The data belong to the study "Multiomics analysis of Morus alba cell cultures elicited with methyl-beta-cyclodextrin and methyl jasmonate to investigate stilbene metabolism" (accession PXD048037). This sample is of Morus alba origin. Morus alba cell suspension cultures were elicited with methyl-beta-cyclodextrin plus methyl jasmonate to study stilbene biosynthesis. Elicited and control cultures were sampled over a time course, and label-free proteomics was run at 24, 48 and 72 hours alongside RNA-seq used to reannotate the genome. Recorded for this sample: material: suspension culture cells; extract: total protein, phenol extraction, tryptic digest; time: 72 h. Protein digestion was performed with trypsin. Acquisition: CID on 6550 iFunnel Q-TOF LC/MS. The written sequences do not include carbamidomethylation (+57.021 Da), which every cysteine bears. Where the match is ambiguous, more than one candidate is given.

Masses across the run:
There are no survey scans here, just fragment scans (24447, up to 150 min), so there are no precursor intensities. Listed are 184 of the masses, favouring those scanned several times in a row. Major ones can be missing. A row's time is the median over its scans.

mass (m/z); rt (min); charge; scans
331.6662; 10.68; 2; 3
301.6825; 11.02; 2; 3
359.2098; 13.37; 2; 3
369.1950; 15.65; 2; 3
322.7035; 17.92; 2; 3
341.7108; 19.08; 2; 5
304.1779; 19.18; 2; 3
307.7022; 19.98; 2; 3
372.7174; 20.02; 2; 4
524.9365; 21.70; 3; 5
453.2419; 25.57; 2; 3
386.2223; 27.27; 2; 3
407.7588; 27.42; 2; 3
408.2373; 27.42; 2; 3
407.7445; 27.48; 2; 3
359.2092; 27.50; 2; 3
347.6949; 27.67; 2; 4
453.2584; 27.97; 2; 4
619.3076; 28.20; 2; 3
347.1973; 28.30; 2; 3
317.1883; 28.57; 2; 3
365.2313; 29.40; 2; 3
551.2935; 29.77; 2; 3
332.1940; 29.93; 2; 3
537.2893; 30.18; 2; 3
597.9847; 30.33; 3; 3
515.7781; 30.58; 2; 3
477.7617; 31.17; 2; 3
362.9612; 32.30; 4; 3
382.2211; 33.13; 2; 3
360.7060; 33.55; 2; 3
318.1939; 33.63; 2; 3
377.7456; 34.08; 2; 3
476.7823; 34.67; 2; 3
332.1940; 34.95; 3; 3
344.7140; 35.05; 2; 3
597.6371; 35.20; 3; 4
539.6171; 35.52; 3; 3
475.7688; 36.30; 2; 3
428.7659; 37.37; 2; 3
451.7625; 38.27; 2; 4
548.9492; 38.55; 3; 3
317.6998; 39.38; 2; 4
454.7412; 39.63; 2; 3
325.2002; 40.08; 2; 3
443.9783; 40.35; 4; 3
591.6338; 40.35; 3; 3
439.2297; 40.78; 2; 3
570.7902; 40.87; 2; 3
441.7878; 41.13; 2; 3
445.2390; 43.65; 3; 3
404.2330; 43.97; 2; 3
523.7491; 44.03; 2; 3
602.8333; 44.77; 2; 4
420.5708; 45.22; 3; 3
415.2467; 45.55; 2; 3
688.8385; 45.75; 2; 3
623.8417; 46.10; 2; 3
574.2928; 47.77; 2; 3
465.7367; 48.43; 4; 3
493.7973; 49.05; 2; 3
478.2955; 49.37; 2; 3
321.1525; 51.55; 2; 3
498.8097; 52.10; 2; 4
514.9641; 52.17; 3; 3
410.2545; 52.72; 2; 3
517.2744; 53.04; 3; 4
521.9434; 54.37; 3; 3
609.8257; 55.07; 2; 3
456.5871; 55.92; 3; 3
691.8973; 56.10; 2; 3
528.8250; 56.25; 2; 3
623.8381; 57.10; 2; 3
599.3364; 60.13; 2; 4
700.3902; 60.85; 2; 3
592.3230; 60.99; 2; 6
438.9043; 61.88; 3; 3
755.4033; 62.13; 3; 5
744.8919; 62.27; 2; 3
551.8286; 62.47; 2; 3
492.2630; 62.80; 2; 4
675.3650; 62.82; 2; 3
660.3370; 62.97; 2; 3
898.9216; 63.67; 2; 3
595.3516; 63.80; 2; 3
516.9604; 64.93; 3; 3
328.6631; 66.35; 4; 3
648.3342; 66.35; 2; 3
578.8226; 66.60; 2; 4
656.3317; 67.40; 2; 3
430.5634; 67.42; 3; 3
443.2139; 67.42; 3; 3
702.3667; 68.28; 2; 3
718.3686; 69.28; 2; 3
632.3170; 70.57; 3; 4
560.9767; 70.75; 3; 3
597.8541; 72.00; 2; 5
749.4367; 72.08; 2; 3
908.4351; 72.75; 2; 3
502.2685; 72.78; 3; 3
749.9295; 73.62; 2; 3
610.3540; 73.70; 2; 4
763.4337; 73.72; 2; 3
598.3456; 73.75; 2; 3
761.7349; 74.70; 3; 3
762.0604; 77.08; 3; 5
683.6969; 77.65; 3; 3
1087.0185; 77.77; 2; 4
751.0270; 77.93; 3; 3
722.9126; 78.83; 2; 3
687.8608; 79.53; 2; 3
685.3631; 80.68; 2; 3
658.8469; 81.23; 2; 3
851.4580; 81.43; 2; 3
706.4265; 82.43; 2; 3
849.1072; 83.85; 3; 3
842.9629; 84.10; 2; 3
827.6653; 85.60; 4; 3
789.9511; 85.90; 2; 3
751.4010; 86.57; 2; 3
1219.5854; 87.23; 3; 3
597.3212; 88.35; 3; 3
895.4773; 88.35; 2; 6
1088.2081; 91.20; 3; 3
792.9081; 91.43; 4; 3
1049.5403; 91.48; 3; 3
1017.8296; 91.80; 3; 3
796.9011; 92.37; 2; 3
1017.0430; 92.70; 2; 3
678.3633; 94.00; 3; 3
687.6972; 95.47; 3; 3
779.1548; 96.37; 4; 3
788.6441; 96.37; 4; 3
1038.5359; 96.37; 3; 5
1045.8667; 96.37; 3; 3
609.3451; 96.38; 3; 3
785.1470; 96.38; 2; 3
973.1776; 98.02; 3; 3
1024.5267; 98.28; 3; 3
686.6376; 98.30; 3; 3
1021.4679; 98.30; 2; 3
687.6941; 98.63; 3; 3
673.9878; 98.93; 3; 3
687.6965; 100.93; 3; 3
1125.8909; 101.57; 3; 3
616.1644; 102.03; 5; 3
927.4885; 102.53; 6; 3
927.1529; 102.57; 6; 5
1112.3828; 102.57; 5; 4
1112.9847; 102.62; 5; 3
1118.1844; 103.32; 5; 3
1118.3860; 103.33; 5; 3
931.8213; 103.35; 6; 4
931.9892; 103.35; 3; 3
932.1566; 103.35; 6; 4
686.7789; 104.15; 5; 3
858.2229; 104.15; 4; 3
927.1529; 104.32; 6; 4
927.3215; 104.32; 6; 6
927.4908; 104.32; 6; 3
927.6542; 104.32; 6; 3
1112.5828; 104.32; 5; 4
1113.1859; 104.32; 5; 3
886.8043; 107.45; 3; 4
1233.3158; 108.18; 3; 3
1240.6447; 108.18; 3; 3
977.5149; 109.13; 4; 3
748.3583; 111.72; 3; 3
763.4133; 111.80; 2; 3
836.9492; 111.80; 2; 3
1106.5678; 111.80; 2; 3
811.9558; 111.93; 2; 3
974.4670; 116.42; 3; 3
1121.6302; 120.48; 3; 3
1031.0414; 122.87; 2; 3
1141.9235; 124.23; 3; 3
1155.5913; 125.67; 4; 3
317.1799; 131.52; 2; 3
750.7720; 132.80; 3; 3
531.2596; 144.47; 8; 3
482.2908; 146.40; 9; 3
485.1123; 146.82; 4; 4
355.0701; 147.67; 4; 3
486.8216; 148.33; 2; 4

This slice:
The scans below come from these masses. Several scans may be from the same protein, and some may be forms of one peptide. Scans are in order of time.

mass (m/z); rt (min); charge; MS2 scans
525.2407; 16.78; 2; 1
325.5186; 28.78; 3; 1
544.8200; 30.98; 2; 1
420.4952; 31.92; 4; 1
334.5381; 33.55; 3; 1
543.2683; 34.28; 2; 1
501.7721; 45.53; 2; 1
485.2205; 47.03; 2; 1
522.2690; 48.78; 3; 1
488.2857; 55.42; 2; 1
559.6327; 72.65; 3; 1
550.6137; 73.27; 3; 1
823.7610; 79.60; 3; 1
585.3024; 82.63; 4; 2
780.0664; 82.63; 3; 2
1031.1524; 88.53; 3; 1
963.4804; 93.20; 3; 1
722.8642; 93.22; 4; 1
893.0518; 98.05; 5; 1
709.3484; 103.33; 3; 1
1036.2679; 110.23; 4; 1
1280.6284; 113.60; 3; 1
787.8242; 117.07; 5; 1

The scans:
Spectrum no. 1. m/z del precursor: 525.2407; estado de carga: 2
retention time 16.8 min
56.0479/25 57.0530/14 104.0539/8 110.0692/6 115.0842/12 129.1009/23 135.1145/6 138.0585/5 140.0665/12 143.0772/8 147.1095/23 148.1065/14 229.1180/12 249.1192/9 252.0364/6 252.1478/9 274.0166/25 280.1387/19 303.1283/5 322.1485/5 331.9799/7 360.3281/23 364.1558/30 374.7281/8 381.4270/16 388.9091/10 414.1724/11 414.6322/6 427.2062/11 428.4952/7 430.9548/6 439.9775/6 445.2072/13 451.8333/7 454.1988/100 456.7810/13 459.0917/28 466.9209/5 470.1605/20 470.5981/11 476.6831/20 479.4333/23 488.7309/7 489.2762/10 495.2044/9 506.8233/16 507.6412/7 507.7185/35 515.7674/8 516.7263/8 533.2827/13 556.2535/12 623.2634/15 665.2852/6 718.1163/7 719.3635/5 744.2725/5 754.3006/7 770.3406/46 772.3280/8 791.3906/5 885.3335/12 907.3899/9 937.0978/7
Candidate: AAHFEESMK - 99%
Source protein: Cell division cycle protein 48-like protein (L484_024355, W9RWY6, Morus notabilis)
Assigned peaks: 454.1988 -> y(7)^2+, 770.3406 -> y(6), 147.1095 -> y(1), 129.1009 -> y(1)-H2O, 280.1387 -> b(3), 623.2634 -> y(5), 556.2535 -> b(5), 115.0842 -> a(2), 885.3335 -> b(8)-H2O, 414.1724 -> int. HFE, 427.2062 -> b(4), 252.1478 -> a(3), 907.3899 -> y(7), 772.3280 -> b(7), 516.7263 -> precursor-NH3^2+, 104.0539 -> imm M, 754.3006 -> b(7)-H2O, 110.0692 -> imm H, 303.1283 -> y(5)-H2O^2+

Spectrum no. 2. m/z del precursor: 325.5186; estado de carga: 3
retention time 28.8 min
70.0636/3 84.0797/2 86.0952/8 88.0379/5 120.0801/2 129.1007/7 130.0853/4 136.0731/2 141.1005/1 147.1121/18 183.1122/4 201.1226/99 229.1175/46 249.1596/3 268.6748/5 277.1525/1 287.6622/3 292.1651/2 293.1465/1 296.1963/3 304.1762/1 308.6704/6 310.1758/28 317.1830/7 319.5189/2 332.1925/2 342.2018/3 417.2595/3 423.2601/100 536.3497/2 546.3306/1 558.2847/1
Candidate: FRLPENAK - 98%
Source protein: SHSP domain-containing protein (L484_006034, W9QP55, Morus notabilis)
Assigned peaks: 201.1226 -> y(2)-NH3, 147.1121 -> y(1), 86.0952 -> imm L/I, 129.1007 -> y(1)-H2O, 130.0853 -> y(1)-NH3, 70.0636 -> imm P, 417.2595 -> b(3), 84.0797 -> imm K-NH3, 332.1925 -> y(3), 120.0801 -> imm F, 304.1762 -> b(2), 558.2847 -> y(5)

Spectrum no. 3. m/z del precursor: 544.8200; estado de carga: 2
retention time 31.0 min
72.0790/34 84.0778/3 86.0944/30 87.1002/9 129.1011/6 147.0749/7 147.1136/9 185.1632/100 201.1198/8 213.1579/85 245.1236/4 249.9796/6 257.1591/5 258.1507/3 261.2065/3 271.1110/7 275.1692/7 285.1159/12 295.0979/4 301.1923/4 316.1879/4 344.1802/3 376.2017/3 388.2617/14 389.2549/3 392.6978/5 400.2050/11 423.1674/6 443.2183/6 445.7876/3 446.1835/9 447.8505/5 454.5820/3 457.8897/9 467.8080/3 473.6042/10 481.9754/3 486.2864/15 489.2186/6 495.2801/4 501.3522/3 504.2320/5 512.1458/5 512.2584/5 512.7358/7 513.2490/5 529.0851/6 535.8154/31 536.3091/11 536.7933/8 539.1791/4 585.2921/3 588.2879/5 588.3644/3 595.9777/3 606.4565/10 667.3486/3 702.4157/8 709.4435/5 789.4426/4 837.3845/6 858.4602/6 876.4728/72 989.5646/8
Candidate: VLSSNTVLQK - 99%
Source protein: Single-stranded DNA binding protein Ssb-like OB fold domain-containing protein (L484_012156, W9R7A6, Morus notabilis)
Assigned peaks: 185.1632 -> a(2), 213.1579 -> b(2), 876.4728 -> y(8), 72.0790 -> imm V, 535.8154 -> precursor-H2O^2+, 86.0944 -> imm L/I, 486.2864 -> y(9)-H2O^2+, 388.2617 -> y(3), 536.3091 -> precursor-NH3^2+, 147.1136 -> y(1), 702.4157 -> y(6), 989.5646 -> y(9), 275.1692 -> y(2), 858.4602 -> y(8)-H2O, 129.1011 -> y(1)-H2O, 257.1591 -> y(2)-H2O, 495.2801 -> y(9)^2+, 789.4426 -> y(7), 588.3644 -> y(5), 585.2921 -> b(6)-NH3

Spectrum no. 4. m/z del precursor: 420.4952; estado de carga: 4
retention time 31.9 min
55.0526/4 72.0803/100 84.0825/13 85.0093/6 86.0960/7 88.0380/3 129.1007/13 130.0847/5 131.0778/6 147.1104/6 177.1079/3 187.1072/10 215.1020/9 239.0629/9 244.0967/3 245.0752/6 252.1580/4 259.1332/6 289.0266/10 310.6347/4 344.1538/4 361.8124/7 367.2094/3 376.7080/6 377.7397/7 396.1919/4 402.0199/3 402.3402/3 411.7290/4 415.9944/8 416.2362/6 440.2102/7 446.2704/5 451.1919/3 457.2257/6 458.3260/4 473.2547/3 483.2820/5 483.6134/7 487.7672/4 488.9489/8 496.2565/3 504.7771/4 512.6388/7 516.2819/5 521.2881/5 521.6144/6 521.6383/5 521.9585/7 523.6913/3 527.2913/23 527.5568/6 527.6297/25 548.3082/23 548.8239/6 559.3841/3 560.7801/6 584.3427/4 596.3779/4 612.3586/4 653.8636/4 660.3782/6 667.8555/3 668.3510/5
Candidate: VDQLKPGTSGHTLVVK - 99%
Source protein: Single-stranded DNA binding protein Ssb-like OB fold domain-containing protein (L484_012156, W9R7A6, Morus notabilis)
Assigned peaks: 72.0803 -> imm V, 527.6297 -> y(15)^3+ 13C, 548.3082 -> y(11)^2+, 527.2913 -> y(15)^3+, 129.1007 -> y(1)-H2O, 187.1072 -> a(2), 215.1020 -> b(2), 488.9489 -> y(14)^3+, 415.9944 -> precursor-H2O^4+, 86.0960 -> imm L/I, 147.1104 -> y(1), 416.2362 -> precursor-NH3^4+, 560.7801 -> b(11)^2+, 660.3782 -> y(13)-NH3^2+, 130.0847 -> y(1)-NH3, 668.3510 -> b(13)^2+ 13C, 446.2704 -> y(13)^3+, 411.7290 -> b(8)-NH3^2+, 458.3260 -> y(4), 612.3586 -> y(12)^2+, 584.3427 -> b(5), 88.0380 -> imm D, 559.3841 -> y(5), 667.8555 -> b(13)^2+

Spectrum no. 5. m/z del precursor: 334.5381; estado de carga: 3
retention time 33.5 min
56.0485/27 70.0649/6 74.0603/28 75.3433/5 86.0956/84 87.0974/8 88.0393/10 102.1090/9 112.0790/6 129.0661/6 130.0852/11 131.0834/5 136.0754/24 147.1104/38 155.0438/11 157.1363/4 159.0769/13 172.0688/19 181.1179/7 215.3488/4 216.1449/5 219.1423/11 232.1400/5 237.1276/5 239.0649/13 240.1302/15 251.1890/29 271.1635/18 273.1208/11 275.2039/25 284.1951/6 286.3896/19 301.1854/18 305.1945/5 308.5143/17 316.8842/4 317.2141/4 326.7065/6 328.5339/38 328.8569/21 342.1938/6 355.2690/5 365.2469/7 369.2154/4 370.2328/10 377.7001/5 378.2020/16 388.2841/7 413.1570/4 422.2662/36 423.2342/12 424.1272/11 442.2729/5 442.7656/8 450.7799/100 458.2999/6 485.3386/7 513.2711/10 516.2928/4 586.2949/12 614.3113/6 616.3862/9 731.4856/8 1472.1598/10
Candidate: TGNLDLLKK - 99%
Source protein: Putative ankyrin repeat protein (L484_024564, W9RTB3, Morus notabilis)
Assigned peaks: 450.7799 -> y(8)^2+, 86.0956 -> imm L/I, 328.5339 -> precursor-H2O^3+, 147.1104 -> y(1), 422.2662 -> y(7)^2+, 251.1890 -> y(4)^2+, 74.0603 -> y(1)^2+, 275.2039 -> y(2), 328.8569 -> precursor-NH3^3+, 159.0769 -> b(2), 273.1208 -> b(3), 130.0852 -> y(1)-NH3, 88.0393 -> imm D, 87.0974 -> imm L/I 13C, 365.2469 -> y(6)^2+, 614.3113 -> b(6), 355.2690 -> int. LLK, 131.0834 -> a(2), 442.2729 -> y(8)-NH3^2+

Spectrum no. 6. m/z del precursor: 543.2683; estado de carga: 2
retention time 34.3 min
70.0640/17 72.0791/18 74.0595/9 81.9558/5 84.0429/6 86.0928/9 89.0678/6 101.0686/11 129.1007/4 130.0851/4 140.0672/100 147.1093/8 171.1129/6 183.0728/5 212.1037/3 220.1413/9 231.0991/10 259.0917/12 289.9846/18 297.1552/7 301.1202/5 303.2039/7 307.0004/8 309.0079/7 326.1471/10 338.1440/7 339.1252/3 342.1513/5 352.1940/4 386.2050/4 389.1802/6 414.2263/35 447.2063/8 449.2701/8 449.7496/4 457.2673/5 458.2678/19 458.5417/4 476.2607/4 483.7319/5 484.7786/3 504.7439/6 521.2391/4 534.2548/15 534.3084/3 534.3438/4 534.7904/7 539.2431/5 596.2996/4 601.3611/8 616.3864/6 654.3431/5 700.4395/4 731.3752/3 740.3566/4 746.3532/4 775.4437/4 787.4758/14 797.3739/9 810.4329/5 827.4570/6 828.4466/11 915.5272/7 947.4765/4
Candidate: no reliable match

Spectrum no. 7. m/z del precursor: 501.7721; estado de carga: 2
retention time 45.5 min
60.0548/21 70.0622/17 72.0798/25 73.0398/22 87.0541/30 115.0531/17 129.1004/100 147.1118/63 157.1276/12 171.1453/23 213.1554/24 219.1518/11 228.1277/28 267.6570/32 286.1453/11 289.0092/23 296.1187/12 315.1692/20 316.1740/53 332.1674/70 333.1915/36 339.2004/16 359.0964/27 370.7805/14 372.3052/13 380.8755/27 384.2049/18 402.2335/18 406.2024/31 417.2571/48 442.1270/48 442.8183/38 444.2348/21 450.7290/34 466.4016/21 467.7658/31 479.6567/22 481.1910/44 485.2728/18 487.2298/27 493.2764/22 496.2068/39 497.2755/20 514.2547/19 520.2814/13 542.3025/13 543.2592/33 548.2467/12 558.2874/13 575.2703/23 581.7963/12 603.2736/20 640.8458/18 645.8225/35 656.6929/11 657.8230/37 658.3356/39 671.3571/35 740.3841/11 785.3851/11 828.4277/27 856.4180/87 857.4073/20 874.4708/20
Compared with scan 2, the neutral mass is about 28.00 Da heavier. The peaks in common include that scan's y(1) and y(5). Shifted by that mass: scan 2's b(2) to 332.1674.
Candidate: [Formyl]-FRLPENAK - 75%
Source protein: SHSP domain-containing protein (L484_006034, W9QP55, Morus notabilis), if the peptide is right
Assigned peaks: 129.1004 -> y(1)-H2O, 856.4180 -> b(7), 332.1674 -> b(2), 147.1118 -> y(1), 417.2571 -> a(3), 671.3571 -> b(5), 87.0541 -> imm N, 828.4277 -> a(7), 315.1692 -> y(3)-NH3, 70.0622 -> imm P, 558.2874 -> y(5), 542.3025 -> b(4), 785.3851 -> b(6)

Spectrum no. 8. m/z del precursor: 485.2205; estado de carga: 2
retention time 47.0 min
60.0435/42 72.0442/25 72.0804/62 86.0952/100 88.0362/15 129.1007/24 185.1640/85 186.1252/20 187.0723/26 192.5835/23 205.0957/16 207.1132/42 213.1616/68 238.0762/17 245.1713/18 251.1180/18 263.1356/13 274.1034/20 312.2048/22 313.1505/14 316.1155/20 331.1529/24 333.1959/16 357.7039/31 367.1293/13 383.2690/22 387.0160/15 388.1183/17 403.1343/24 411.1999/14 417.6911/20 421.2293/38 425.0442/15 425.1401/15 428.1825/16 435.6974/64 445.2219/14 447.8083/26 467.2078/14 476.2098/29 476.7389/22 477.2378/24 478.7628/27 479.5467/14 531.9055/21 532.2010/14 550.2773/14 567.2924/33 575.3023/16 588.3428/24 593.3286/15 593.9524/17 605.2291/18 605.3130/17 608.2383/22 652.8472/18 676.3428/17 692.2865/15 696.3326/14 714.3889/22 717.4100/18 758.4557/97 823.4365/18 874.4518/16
Candidate: [Acetyl]-GSSEFSWK - 90%
Source protein: 2,3-bisphosphoglycerate-independent phosphoglycerate mutase (L484_022764, W9SCE4, Morus notabilis)
Assigned peaks: 435.6974 -> y(7)^2+, 60.0435 -> imm S, 567.2924 -> y(4), 476.2098 -> precursor-H2O^2+, 187.0723 -> b(2), 72.0442 -> a(1), 129.1007 -> y(1)-H2O, 274.1034 -> b(3), 333.1959 -> y(2), 696.3326 -> y(5), 532.2010 -> b(5)-H2O

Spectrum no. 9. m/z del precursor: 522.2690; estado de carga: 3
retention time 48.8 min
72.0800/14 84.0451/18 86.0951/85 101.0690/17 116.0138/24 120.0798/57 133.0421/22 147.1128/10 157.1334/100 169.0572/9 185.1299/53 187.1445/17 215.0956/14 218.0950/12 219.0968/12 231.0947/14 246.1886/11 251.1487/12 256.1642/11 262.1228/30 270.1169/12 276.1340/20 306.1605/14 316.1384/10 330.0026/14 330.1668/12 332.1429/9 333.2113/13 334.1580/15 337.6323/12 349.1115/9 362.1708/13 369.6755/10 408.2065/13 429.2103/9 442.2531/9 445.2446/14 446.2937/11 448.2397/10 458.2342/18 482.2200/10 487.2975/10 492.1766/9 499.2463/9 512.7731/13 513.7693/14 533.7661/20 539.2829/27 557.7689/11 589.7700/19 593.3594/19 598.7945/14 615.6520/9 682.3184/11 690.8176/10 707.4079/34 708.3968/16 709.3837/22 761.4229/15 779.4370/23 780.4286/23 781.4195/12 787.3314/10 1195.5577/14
Candidate: AIANECQANFISVK - 90%
Source protein: Cell division cycle protein 48-like protein (L484_024355, W9RWY6, Morus notabilis)
Assigned peaks: 157.1334 -> a(2), 86.0951 -> imm L/I, 120.0798 -> imm F, 185.1299 -> b(2), 707.4079 -> y(6), 133.0421 -> imm C(cam), 533.7661 -> y(9)^2+, 593.3594 -> y(5), 589.7700 -> y(10)-NH3^2+, 84.0451 -> imm E-H2O, 101.0690 -> imm Q, 761.4229 -> y(7)-NH3, 445.2446 -> y(8)-NH3^2+, 1195.5577 -> y(10), 72.0800 -> imm V, 333.2113 -> y(3), 446.2937 -> y(4), 682.3184 -> y(12)-NH3^2+, 256.1642 -> b(3), 147.1128 -> y(1), 482.2200 -> b(5)-NH3, 690.8176 -> y(12)^2+, 787.3314 -> b(7), 499.2463 -> b(5)

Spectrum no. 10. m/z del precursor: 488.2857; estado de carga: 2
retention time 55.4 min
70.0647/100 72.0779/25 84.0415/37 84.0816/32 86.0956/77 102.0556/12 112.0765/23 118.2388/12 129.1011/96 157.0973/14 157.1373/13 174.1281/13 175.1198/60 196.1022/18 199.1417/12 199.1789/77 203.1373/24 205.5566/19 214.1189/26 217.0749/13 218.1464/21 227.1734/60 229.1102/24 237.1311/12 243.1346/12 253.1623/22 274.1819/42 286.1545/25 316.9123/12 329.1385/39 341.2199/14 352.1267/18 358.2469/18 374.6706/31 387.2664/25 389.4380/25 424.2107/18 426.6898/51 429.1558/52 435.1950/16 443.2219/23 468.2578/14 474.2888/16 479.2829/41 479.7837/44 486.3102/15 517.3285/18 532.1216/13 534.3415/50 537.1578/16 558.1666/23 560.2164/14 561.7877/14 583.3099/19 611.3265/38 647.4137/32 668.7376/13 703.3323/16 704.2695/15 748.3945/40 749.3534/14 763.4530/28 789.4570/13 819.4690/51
Candidate: [Formyl]-KGDLFLVR - 70% / K[Formyl]GDLFLVR - 20%
The peaks do not settle the modification site.
Source protein: Cell division cycle protein 48-like protein (L484_024355, W9RWY6, Morus notabilis)
Assigned peaks (top candidate): 129.1011 -> a(1), 86.0956 -> imm L/I, 175.1198 -> y(1), 819.4690 -> y(7), 534.3415 -> y(4), 479.7837 -> precursor-H2O^2+ 13C, 274.1819 -> y(2), 479.2829 -> precursor-H2O^2+, 647.4137 -> y(5), 84.0816 -> imm K-NH3, 214.1189 -> b(2), 387.2664 -> y(3), 72.0779 -> imm V, 424.2107 -> b(4)-H2O, 157.0973 -> b(1)

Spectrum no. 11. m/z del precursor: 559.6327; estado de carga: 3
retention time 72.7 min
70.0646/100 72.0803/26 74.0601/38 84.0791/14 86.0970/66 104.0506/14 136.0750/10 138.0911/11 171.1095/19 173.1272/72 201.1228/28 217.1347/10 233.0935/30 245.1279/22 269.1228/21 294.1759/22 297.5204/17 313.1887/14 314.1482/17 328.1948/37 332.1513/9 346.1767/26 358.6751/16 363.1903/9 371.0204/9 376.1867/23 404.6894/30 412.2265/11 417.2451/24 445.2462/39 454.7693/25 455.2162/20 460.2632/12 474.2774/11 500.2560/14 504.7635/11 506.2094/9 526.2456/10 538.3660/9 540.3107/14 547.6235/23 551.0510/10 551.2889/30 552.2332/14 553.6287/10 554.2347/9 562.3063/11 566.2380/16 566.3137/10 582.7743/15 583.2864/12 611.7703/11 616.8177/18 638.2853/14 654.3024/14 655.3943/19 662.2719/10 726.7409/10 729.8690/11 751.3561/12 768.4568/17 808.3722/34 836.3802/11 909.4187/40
Candidate: VTMILPLTGPQYSEK - 90%
Source protein: Chalcone-flavonone isomerase family protein (CHI, I4CHN2, Morus alba)
Assigned peaks: 70.0646 -> imm P, 173.1272 -> a(2), 86.0970 -> imm L/I, 909.4187 -> y(8), 445.2462 -> b(4), 74.0601 -> y(1)^2+, 808.3722 -> y(7), 551.2889 -> y(10)-H2O^2+, 233.0935 -> int. TM, 404.6894 -> y(7)^2+, 201.1228 -> b(2), 72.0803 -> imm V, 346.1767 -> int. TMI, 376.1867 -> y(6)^2+, 245.1279 -> int. MI, 455.2162 -> y(8)^2+, 655.3943 -> b(6), 616.8177 -> y(11)^2+, 314.1482 -> b(3)-H2O, 768.4568 -> b(7), 84.0791 -> imm K-NH3, 104.0506 -> imm M, 654.3024 -> y(5), 540.3107 -> b(5)-H2O, 751.3561 -> y(6), 729.8690 -> y(13)-H2O^2+, 553.6287 -> precursor-H2O^3+, 217.1347 -> int. MI-CO, 136.0750 -> imm Y, 526.2456 -> y(4), 363.1903 -> y(3)

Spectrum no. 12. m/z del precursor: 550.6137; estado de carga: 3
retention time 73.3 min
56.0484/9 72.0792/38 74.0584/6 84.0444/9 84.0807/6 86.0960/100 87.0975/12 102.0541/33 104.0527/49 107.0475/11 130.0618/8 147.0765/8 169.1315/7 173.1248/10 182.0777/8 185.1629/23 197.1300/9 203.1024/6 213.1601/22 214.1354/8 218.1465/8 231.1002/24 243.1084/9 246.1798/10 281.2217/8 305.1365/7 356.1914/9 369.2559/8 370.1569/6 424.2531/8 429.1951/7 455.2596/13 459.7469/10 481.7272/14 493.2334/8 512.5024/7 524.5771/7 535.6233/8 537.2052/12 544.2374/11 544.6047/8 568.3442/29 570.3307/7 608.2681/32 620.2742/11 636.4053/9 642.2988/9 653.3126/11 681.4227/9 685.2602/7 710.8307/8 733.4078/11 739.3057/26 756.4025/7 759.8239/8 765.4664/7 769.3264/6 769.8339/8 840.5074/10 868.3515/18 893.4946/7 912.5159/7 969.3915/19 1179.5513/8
Candidate: VLNQLLTEMDGMSAK - 99%
Source protein: Cell division cycle protein 48-like protein (L484_024355, W9RWY6, Morus notabilis)
Assigned peaks: 86.0960 -> imm L/I, 104.0527 -> imm M, 72.0792 -> imm V, 102.0541 -> imm E, 608.2681 -> y(6), 568.3442 -> b(5), 739.3057 -> y(7), 185.1629 -> a(2), 213.1601 -> b(2), 969.3915 -> y(9), 868.3515 -> y(8), 455.2596 -> b(4), 653.3126 -> y(12)-H2O^2+, 243.1084 -> int. NQ, 84.0444 -> imm E-H2O, 356.1914 -> int. LNQ, 681.4227 -> b(6), 544.6047 -> precursor-H2O^3+, 493.2334 -> y(5), 218.1465 -> y(2), 710.8307 -> y(13)-NH3^2+, 893.4946 -> b(8)-H2O, 370.1569 -> y(7)^2+, 84.0807 -> imm K-NH3, 74.0584 -> y(1)^2+

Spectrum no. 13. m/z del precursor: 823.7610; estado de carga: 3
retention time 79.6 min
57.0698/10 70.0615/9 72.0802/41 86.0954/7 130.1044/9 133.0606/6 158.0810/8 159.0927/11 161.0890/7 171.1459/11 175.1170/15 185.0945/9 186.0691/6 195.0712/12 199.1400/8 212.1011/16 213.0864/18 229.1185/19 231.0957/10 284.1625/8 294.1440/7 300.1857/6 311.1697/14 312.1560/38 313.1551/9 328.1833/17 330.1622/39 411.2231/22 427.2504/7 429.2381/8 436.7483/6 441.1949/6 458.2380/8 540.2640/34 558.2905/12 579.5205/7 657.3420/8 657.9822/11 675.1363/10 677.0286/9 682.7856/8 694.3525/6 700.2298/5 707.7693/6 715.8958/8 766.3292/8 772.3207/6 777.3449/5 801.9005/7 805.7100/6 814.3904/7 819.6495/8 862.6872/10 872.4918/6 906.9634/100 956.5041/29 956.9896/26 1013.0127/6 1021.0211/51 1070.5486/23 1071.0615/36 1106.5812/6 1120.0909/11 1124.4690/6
Candidate: ETVVEVPNVSWEDIGGLENVKR - 90%
Source protein: Cell division cycle protein 48-like protein (L484_024355, W9RWY6, Morus notabilis)
Assigned peaks: 906.9634 -> y(16)^2+, 1021.0211 -> y(18)^2+, 72.0802 -> imm V, 330.1622 -> b(3), 312.1560 -> b(3)-H2O, 540.2640 -> b(5)-H2O, 956.5041 -> y(17)^2+, 1070.5486 -> y(19)^2+, 411.2231 -> b(4)-H2O, 229.1185 -> int. VE, 213.0864 -> b(2)-H2O, 328.1833 -> int. VVE, 212.1011 -> int. PN, 175.1170 -> y(1), 311.1697 -> int. VPN, 1120.0909 -> y(20)^2+, 159.0927 -> imm W, 231.0957 -> b(2), 429.2381 -> b(4), 657.3420 -> b(6), 427.2504 -> int. VVEV, 86.0954 -> imm L/I, 436.7483 -> y(8)^2+, 872.4918 -> y(8)

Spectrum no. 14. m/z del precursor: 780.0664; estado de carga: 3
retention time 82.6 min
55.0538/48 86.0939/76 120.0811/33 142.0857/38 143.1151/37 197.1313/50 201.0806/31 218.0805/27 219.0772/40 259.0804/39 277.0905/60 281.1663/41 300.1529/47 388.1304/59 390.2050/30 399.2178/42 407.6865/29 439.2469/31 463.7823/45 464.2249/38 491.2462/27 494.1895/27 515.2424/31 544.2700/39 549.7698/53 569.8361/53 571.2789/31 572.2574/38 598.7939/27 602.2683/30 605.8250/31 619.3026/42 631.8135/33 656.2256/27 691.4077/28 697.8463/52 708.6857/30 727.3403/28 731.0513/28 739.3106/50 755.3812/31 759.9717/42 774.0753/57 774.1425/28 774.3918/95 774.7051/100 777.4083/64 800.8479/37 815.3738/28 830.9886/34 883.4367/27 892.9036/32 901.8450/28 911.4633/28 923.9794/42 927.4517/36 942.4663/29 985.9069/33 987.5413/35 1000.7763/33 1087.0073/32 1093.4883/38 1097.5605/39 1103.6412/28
Candidate: ESFQN[Deamidated]GTLHLIGLLSDGGVHSR - 55%
Source protein: 2,3-bisphosphoglycerate-independent phosphoglycerate mutase (L484_022764, W9SCE4, Morus notabilis), if the peptide is right
Assigned peaks: 774.3918 -> precursor-NH3^3+, 86.0939 -> imm L/I, 697.8463 -> b(13)-NH3^2+, 923.9794 -> y(18)^2+, 1097.5605 -> y(11), 464.2249 -> y(9)^2+, 927.4517 -> y(9), 120.0811 -> imm F, 605.8250 -> y(12)^2+, 407.6865 -> y(8)^2+, 727.3403 -> y(7), 883.4367 -> b(17)-H2O^2+

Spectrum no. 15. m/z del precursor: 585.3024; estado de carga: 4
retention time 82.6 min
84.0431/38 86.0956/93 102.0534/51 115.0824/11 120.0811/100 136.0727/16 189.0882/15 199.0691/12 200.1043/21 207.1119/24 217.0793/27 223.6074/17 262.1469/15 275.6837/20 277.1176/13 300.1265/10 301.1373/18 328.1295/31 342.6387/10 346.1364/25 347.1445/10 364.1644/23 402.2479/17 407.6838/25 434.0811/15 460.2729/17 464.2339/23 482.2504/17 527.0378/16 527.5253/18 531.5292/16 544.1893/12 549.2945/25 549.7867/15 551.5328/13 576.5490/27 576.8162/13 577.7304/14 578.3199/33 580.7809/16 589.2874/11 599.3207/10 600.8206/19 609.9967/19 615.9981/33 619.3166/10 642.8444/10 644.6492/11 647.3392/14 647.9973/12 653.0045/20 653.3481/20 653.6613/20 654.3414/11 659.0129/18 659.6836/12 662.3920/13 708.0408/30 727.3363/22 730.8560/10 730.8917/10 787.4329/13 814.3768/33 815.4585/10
Candidate: ESFQN[Deamidated]GTLHLIGLLSDGGVHSR - 65% / ESFQ[Deamidated]NGTLHLIGLLSDGGVHSR - 10% / ESFQNGTLHLIGLLSDGGVHSR isolated at M+1 - 5%
Source protein: 2,3-bisphosphoglycerate-independent phosphoglycerate mutase (L484_022764, W9SCE4, Morus notabilis), if the peptide is right
Assigned peaks (top candidate): 120.0811 -> imm F, 86.0956 -> imm L/I, 102.0534 -> a(1), 84.0431 -> imm E-H2O, 814.3768 -> y(8), 708.0408 -> y(20)^3+, 217.0793 -> b(2), 549.2945 -> y(11)^2+, 407.6838 -> y(8)^2+, 346.1364 -> b(3)-H2O, 464.2339 -> y(9)^2+, 727.3363 -> y(7), 200.1043 -> y(3)^2+, 659.0129 -> y(19)^3+, 580.7809 -> precursor-H2O^4+, 189.0882 -> a(2), 262.1469 -> y(2), 787.4329 -> y(15)^2+, 199.0691 -> b(2)-H2O, 730.8917 -> y(14)^2+

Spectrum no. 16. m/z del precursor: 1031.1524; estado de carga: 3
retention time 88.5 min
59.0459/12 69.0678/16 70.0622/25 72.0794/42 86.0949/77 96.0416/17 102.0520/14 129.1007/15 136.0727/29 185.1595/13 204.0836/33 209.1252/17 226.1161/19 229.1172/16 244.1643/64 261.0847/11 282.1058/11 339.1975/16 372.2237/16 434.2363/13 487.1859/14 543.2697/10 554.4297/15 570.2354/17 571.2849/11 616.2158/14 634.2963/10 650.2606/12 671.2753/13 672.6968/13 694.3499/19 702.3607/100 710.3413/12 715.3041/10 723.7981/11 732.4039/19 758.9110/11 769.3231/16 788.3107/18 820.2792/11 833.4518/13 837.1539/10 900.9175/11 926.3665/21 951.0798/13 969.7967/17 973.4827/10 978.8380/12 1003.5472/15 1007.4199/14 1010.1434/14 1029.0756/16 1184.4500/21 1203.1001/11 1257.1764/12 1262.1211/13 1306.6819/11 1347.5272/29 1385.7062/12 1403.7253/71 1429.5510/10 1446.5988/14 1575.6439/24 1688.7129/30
Candidate: SGYFNPEMEEYVEIPSDTGITFNVQPK - 99%
Source protein: 2,3-bisphosphoglycerate-independent phosphoglycerate mutase (L484_022764, W9SCE4, Morus notabilis)
Assigned peaks: 702.3607 -> y(13)^2+, 86.0949 -> imm L/I, 1403.7253 -> y(13), 244.1643 -> y(2), 72.0794 -> imm V, 1688.7129 -> b(14), 1347.5272 -> b(11), 136.0727 -> imm Y, 70.0622 -> imm P, 1575.6439 -> b(13), 926.3665 -> b(8), 1184.4500 -> b(10), 732.4039 -> y(6), 372.2237 -> y(3), 229.1172 -> int. VE, 129.1007 -> y(1)-H2O, 1003.5472 -> y(9), 1446.5988 -> b(12), 487.1859 -> int. PEME, 833.4518 -> y(7), 1262.1211 -> y(22)^2+, 1385.7062 -> y(13)-H2O, 758.9110 -> y(14)^2+, 1306.6819 -> y(12), 1429.5510 -> b(12)-NH3

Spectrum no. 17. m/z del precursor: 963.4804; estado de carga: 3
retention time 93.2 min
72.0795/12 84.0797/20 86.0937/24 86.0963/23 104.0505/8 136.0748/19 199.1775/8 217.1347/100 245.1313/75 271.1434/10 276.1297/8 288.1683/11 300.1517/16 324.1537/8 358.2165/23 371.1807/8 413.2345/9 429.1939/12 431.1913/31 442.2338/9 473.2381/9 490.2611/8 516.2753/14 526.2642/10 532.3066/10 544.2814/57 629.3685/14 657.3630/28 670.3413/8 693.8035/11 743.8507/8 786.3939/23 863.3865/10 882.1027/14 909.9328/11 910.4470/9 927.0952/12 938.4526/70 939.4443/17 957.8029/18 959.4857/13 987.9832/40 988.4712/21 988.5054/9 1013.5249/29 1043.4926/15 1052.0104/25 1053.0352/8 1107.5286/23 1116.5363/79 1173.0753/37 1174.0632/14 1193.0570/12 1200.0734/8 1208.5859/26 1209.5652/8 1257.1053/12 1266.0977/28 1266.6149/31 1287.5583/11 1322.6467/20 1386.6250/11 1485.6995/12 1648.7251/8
Candidate: MILDAIEQVGGIYVVTADHGNAEDMVK - 99%
Source protein: 2,3-bisphosphoglycerate-independent phosphoglycerate mutase (L484_022764, W9SCE4, Morus notabilis)
Assigned peaks: 217.1347 -> a(2), 1116.5363 -> y(21)^2+, 245.1313 -> b(2), 938.4526 -> y(18)^2+, 544.2814 -> b(5), 987.9832 -> y(19)^2+, 1173.0753 -> y(22)^2+, 1013.5249 -> b(9), 1266.0977 -> y(24)^2+, 657.3630 -> b(6), 1208.5859 -> y(23)^2+, 1052.0104 -> y(20)^2+, 358.2165 -> b(3), 1107.5286 -> y(21)-H2O^2+, 86.0963 -> imm L/I, 786.3939 -> b(7), 84.0797 -> imm K-NH3, 1322.6467 -> y(25)^2+, 136.0748 -> imm Y, 957.8029 -> precursor-NH3^3+, 1043.4926 -> y(20)-NH3^2+, 629.3685 -> a(6), 882.1027 -> y(25)^3+, 429.1939 -> int. DAIE, 1257.1053 -> y(24)-H2O^2+, 72.0795 -> imm V, 1485.6995 -> y(14), 1287.5583 -> y(12), 1386.6250 -> y(13), 909.9328 -> y(17)^2+, 526.2642 -> b(5)-H2O, 863.3865 -> y(8), 473.2381 -> b(4), 104.0505 -> imm M, 1200.0734 -> y(23)-NH3^2+

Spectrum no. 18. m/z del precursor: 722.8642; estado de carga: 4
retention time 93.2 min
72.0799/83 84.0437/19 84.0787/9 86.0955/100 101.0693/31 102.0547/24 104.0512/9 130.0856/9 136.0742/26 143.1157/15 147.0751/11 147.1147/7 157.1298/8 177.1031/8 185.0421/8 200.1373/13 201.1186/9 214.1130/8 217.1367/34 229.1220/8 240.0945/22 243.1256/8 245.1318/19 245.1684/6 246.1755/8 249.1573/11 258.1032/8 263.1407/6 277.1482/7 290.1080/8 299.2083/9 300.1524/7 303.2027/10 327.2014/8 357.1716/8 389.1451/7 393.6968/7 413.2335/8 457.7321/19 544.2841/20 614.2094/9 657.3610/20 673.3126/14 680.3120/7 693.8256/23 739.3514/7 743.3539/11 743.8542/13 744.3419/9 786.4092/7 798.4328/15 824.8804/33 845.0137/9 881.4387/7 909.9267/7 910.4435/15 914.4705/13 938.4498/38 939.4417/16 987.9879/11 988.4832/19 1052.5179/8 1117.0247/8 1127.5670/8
The same neutral mass as scan 17, in a different charge state and at about the same time. Recurring here: scan 17's b(2), b(5), b(6), b(7), y(17)^2+, y(18)^2+ and y(19)^2+.
Candidate: MILDAIEQVGGIYVVTADHGNAEDMVK - 90%
Source protein: 2,3-bisphosphoglycerate-independent phosphoglycerate mutase (L484_022764, W9SCE4, Morus notabilis)
Assigned peaks: 86.0955 -> imm L/I, 72.0799 -> imm V, 938.4498 -> y(18)^2+, 217.1367 -> a(2), 824.8804 -> y(15)^2+, 136.0742 -> imm Y, 102.0547 -> imm E, 693.8256 -> y(13)^2+, 544.2841 -> b(5), 657.3610 -> b(6), 245.1318 -> b(2), 84.0437 -> imm E-H2O, 988.4832 -> y(19)^2+ 13C, 743.8542 -> y(14)^2+ 13C, 914.4705 -> b(8), 987.9879 -> y(19)^2+, 743.3539 -> y(14)^2+, 104.0512 -> imm M, 130.0856 -> y(1)-NH3, 327.2014 -> int. VGGI, 1127.5670 -> b(11), 881.4387 -> y(16)^2+, 147.1147 -> y(1), 786.4092 -> b(7), 909.9267 -> y(17)^2+, 263.1407 -> int. YV

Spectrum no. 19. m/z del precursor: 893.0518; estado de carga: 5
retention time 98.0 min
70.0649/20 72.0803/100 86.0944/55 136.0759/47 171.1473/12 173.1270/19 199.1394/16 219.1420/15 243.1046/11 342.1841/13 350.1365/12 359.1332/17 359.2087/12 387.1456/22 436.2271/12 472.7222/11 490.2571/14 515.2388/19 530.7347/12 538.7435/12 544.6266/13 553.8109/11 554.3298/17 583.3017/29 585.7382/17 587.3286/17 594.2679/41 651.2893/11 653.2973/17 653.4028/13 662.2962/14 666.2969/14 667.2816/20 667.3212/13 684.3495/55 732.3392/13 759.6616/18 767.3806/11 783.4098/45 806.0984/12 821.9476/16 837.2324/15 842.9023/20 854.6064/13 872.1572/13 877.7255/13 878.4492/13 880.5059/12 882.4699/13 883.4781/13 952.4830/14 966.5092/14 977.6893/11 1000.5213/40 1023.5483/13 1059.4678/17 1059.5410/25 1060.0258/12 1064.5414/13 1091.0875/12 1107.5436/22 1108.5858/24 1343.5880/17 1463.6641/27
Candidate: LREETNSNDQYLPPFVIVDENGKPVGPIVDGDAVVTFNFR - 90%
Source protein: 2,3-bisphosphoglycerate-independent phosphoglycerate mutase (L484_022764, W9SCE4, Morus notabilis)
Assigned peaks: 72.0803 -> imm V, 684.3495 -> y(5), 86.0944 -> imm L/I, 136.0759 -> imm Y, 783.4098 -> y(6), 594.2679 -> b(10)^2+, 583.3017 -> y(4), 1463.6641 -> b(12), 1107.5436 -> y(10)-H2O, 667.2816 -> b(11)-NH3^2+, 70.0649 -> imm P, 1059.4678 -> b(9), 554.3298 -> int. PPFVI, 952.4830 -> b(25)^3+, 883.4781 -> y(7) 13C, 653.4028 -> int. PPFVIV, 667.3212 -> y(5)-NH3, 882.4699 -> y(7), 732.3392 -> b(12)^2+, 436.2271 -> y(3), 472.7222 -> b(8)^2+

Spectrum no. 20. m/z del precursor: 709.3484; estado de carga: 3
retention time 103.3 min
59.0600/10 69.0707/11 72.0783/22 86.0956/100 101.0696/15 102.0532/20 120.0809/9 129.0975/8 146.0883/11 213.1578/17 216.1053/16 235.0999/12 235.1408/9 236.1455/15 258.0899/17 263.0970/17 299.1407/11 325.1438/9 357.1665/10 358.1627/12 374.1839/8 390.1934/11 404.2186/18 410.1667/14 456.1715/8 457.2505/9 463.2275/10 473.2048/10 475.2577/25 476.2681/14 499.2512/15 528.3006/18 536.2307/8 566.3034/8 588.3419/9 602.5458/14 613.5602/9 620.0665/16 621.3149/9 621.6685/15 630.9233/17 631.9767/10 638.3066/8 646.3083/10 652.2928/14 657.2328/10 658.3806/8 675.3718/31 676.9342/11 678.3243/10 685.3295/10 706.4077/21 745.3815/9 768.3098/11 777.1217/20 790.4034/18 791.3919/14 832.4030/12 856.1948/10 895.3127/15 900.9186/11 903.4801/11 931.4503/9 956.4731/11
Candidate: GSAPCVLFFDELDSIATQR - 90%
Source protein: Cell division cycle protein 48-like protein (L484_024355, W9RWY6, Morus notabilis)
Assigned peaks: 86.0956 -> imm L/I, 675.3718 -> y(6), 475.2577 -> y(4), 72.0783 -> imm V, 102.0532 -> imm E, 404.2186 -> y(3), 790.4034 -> y(7), 101.0696 -> imm Q, 410.1667 -> int. FFD, 832.4030 -> b(8), 903.4801 -> y(8), 685.3295 -> b(7), 120.0809 -> imm F, 457.2505 -> y(4)-H2O, 588.3419 -> y(5)

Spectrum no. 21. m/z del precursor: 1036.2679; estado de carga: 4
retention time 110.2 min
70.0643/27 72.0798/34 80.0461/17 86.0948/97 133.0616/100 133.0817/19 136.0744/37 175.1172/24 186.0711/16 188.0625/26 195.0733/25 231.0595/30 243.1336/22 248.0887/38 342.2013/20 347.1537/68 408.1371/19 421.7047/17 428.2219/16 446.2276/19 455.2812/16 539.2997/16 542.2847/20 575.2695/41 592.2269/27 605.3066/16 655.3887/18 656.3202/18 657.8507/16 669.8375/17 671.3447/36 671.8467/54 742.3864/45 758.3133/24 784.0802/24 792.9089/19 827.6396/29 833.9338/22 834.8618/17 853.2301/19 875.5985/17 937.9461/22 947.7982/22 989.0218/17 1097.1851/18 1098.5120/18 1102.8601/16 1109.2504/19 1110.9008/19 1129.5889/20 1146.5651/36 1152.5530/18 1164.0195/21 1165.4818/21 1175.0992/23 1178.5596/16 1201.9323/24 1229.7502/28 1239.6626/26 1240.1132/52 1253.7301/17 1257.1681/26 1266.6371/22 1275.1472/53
Candidate: FRSDVPQGGLANVAATVMNLHGLEAPSNYETTLIEVVDN - 90%
Source protein: 2,3-bisphosphoglycerate-independent phosphoglycerate mutase (L484_022764, W9SCE4, Morus notabilis)
Assigned peaks: 133.0616 -> y(1), 86.0948 -> imm L/I, 347.1537 -> y(3), 671.8467 -> b(13)^2+ 13C, 1275.1472 -> b(25)^2+, 742.3864 -> b(15)^2+, 575.2695 -> y(5), 248.0887 -> y(2), 136.0744 -> imm Y, 671.3447 -> b(13)^2+, 72.0798 -> imm V, 231.0595 -> y(2)-NH3, 70.0643 -> imm P, 1175.0992 -> b(23)^2+, 1266.6371 -> b(25)-NH3^2+, 833.9338 -> b(17)-NH3^2+, 243.1336 -> int. LE, 342.2013 -> int. IEV, 446.2276 -> y(4), 792.9089 -> b(16)^2+, 428.2219 -> y(4)-H2O, 605.3066 -> b(5)

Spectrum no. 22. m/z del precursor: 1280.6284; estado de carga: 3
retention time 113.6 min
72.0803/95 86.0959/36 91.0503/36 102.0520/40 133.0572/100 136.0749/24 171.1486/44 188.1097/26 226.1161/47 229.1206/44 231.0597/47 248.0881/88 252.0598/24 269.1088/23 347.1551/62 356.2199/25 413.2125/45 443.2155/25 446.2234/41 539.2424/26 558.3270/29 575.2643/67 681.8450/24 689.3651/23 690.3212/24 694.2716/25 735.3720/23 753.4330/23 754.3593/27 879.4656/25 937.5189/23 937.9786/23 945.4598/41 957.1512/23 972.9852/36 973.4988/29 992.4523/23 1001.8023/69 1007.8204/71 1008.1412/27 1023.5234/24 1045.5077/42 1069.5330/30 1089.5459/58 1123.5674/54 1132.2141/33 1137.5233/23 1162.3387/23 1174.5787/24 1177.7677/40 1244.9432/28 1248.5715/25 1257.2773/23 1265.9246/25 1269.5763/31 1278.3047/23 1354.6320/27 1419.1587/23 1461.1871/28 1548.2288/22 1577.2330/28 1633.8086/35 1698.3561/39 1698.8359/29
Against scan 21, this peptide measures about 302.18 Da lighter. The peaks in common include scan 21's y(2), y(3), y(4) and y(5).
Candidate: SDVPQGGLANVAATVMNLHGLEAPSN[Deamidated]YETTLIEVVDN - 65% / SDVPQGGLANVAATVMNLHGLEAPSNYETTLIEVVDN isolated at M+1 - 10%
A deamidated peptide is hard to tell from a heavier isotope of the unmodified one.
Source protein: 2,3-bisphosphoglycerate-independent phosphoglycerate mutase (L484_022764, W9SCE4, Morus notabilis), if the peptide is right
Assigned peaks (top candidate): 72.0803 -> imm V, 248.0881 -> y(2), 575.2643 -> y(5), 347.1551 -> y(3), 1123.5674 -> b(23)^2+, 231.0597 -> y(2)-NH3, 446.2234 -> y(4), 86.0959 -> imm L/I, 1461.1871 -> b(29)-NH3^2+, 754.3593 -> b(8), 1354.6320 -> b(27)^2+, 443.2155 -> int. EVVD, 356.2199 -> int. LIE, 136.0749 -> imm Y, 1023.5234 -> b(21)^2+, 1419.1587 -> b(28)^2+

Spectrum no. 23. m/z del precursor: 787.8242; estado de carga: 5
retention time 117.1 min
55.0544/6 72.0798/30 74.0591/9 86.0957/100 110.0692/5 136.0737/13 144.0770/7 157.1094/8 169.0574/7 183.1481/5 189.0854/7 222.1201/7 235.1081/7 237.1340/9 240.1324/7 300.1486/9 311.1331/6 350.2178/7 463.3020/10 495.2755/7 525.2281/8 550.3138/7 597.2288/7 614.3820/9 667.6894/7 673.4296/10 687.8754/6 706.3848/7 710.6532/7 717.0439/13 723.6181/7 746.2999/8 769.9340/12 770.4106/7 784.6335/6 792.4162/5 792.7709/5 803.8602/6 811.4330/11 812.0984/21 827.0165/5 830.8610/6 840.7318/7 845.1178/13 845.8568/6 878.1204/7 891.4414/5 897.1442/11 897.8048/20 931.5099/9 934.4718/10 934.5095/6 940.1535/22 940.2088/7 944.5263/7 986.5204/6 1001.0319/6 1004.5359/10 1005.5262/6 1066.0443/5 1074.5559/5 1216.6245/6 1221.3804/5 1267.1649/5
Candidate: VHILPIDDTIEGVTGNLFDAYLKPYFLEAYRPVR - 90%
Source protein: Cell division cycle protein 48-like protein (L484_024355, W9RWY6, Morus notabilis)
Assigned peaks: 86.0957 -> imm L/I, 72.0798 -> imm V, 940.1535 -> y(24)^3+, 845.1178 -> y(21)^3+, 136.0737 -> imm Y, 769.9340 -> y(12)^2+, 897.1442 -> y(23)^3+, 811.4330 -> y(20)^3+, 673.4296 -> b(6), 1004.5359 -> b(9), 463.3020 -> b(4), 237.1340 -> b(2), 74.0591 -> imm T, 157.1094 -> y(1)-H2O, 550.3138 -> b(10)-H2O^2+, 350.2178 -> b(3), 878.1204 -> y(22)^3+, 235.1081 -> int. AY, 667.6894 -> y(16)^3+, 986.5204 -> b(9)-H2O, 1001.0319 -> y(16)^2+, 934.5095 -> y(15)-H2O^2+, 1216.6245 -> y(20)^2+, 792.4162 -> y(19)^3+, 1074.5559 -> y(17)^2+, 1267.1649 -> y(21)^2+, 110.0692 -> imm H, 1066.0443 -> y(17)-NH3^2+

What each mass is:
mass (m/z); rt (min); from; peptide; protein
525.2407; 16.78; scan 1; AAHFEESMK; Cell division cycle protein 48-like protein (W9RWY6)
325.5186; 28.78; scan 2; FRLPENAK; SHSP domain-containing protein (W9QP55)
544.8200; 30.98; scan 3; VLSSNTVLQK; Single-stranded DNA binding protein Ssb-like OB fold domain-containing protein (W9R7A6)
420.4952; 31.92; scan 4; VDQLKPGTSGHTLVVK; Single-stranded DNA binding protein Ssb-like OB fold domain-containing protein (W9R7A6)
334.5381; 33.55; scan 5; TGNLDLLKK; Putative ankyrin repeat protein (W9RTB3)
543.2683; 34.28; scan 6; no label; -
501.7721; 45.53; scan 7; [Formyl]-FRLPENAK (uncertain); SHSP domain-containing protein (W9QP55), if the peptide is right
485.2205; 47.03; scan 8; [Acetyl]-GSSEFSWK; 2,3-bisphosphoglycerate-independent phosphoglycerate mutase (W9SCE4)
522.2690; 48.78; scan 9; AIANECQANFISVK; Cell division cycle protein 48-like protein (W9RWY6)
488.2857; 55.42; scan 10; [Formyl]-KGDLFLVR (site uncertain); Cell division cycle protein 48-like protein (W9RWY6)
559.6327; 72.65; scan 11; VTMILPLTGPQYSEK; CHI
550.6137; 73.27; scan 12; VLNQLLTEMDGMSAK; Cell division cycle protein 48-like protein (W9RWY6)
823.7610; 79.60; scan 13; ETVVEVPNVSWEDIGGLENVKR; Cell division cycle protein 48-like protein (W9RWY6)
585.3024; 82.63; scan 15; ESFQN[Deamidated]GTLHLIGLLSDGGVHSR (uncertain); 2,3-bisphosphoglycerate-independent phosphoglycerate mutase (W9SCE4), if the peptide is right
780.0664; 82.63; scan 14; ESFQN[Deamidated]GTLHLIGLLSDGGVHSR (uncertain); 2,3-bisphosphoglycerate-independent phosphoglycerate mutase (W9SCE4), if the peptide is right
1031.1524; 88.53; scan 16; SGYFNPEMEEYVEIPSDTGITFNVQPK; 2,3-bisphosphoglycerate-independent phosphoglycerate mutase (W9SCE4)
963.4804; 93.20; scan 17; MILDAIEQVGGIYVVTADHGNAEDMVK; 2,3-bisphosphoglycerate-independent phosphoglycerate mutase (W9SCE4)
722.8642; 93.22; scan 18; MILDAIEQVGGIYVVTADHGNAEDMVK; 2,3-bisphosphoglycerate-independent phosphoglycerate mutase (W9SCE4)
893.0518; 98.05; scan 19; LREETNSNDQYLPPFVIVDENGKPVGPIVDGDAVVTFNFR; 2,3-bisphosphoglycerate-independent phosphoglycerate mutase (W9SCE4)
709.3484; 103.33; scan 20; GSAPCVLFFDELDSIATQR; Cell division cycle protein 48-like protein (W9RWY6)
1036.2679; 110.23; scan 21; FRSDVPQGGLANVAATVMNLHGLEAPSNYETTLIEVVDN; 2,3-bisphosphoglycerate-independent phosphoglycerate mutase (W9SCE4)
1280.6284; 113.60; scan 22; SDVPQGGLANVAATVMNLHGLEAPSN[Deamidated]YETTLIEVVDN (uncertain); 2,3-bisphosphoglycerate-independent phosphoglycerate mutase (W9SCE4), if the peptide is right
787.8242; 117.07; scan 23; VHILPIDDTIEGVTGNLFDAYLKPYFLEAYRPVR; Cell division cycle protein 48-like protein (W9RWY6)

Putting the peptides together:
- Scans 1, 9, 10, 12, 13, 20 and 23: 7 peptides of Cell division cycle protein 48-like protein (L484_024355, W9RWY6, Morus notabilis). These scans cover residues 119-160, 456-477, 520-533, 558-576, 590-604 and 723-731 of its 791 residues.
- Scans 3 and 4: 2 peptides of Single-stranded DNA binding protein Ssb-like OB fold domain-containing protein (L484_012156, W9R7A6, Morus notabilis). These scans cover residues 28-53 of its 149 residues.
- Scans 8, 16, 17, 18, 19 and 21: 5 peptides of 2,3-bisphosphoglycerate-independent phosphoglycerate mutase (L484_022764, W9SCE4, Morus notabilis). These scans cover residues 2-9, 247-286, 374-400, 454-480 and 521-559 of its 559 residues. Scans 14, 15 and 22 may belong here too.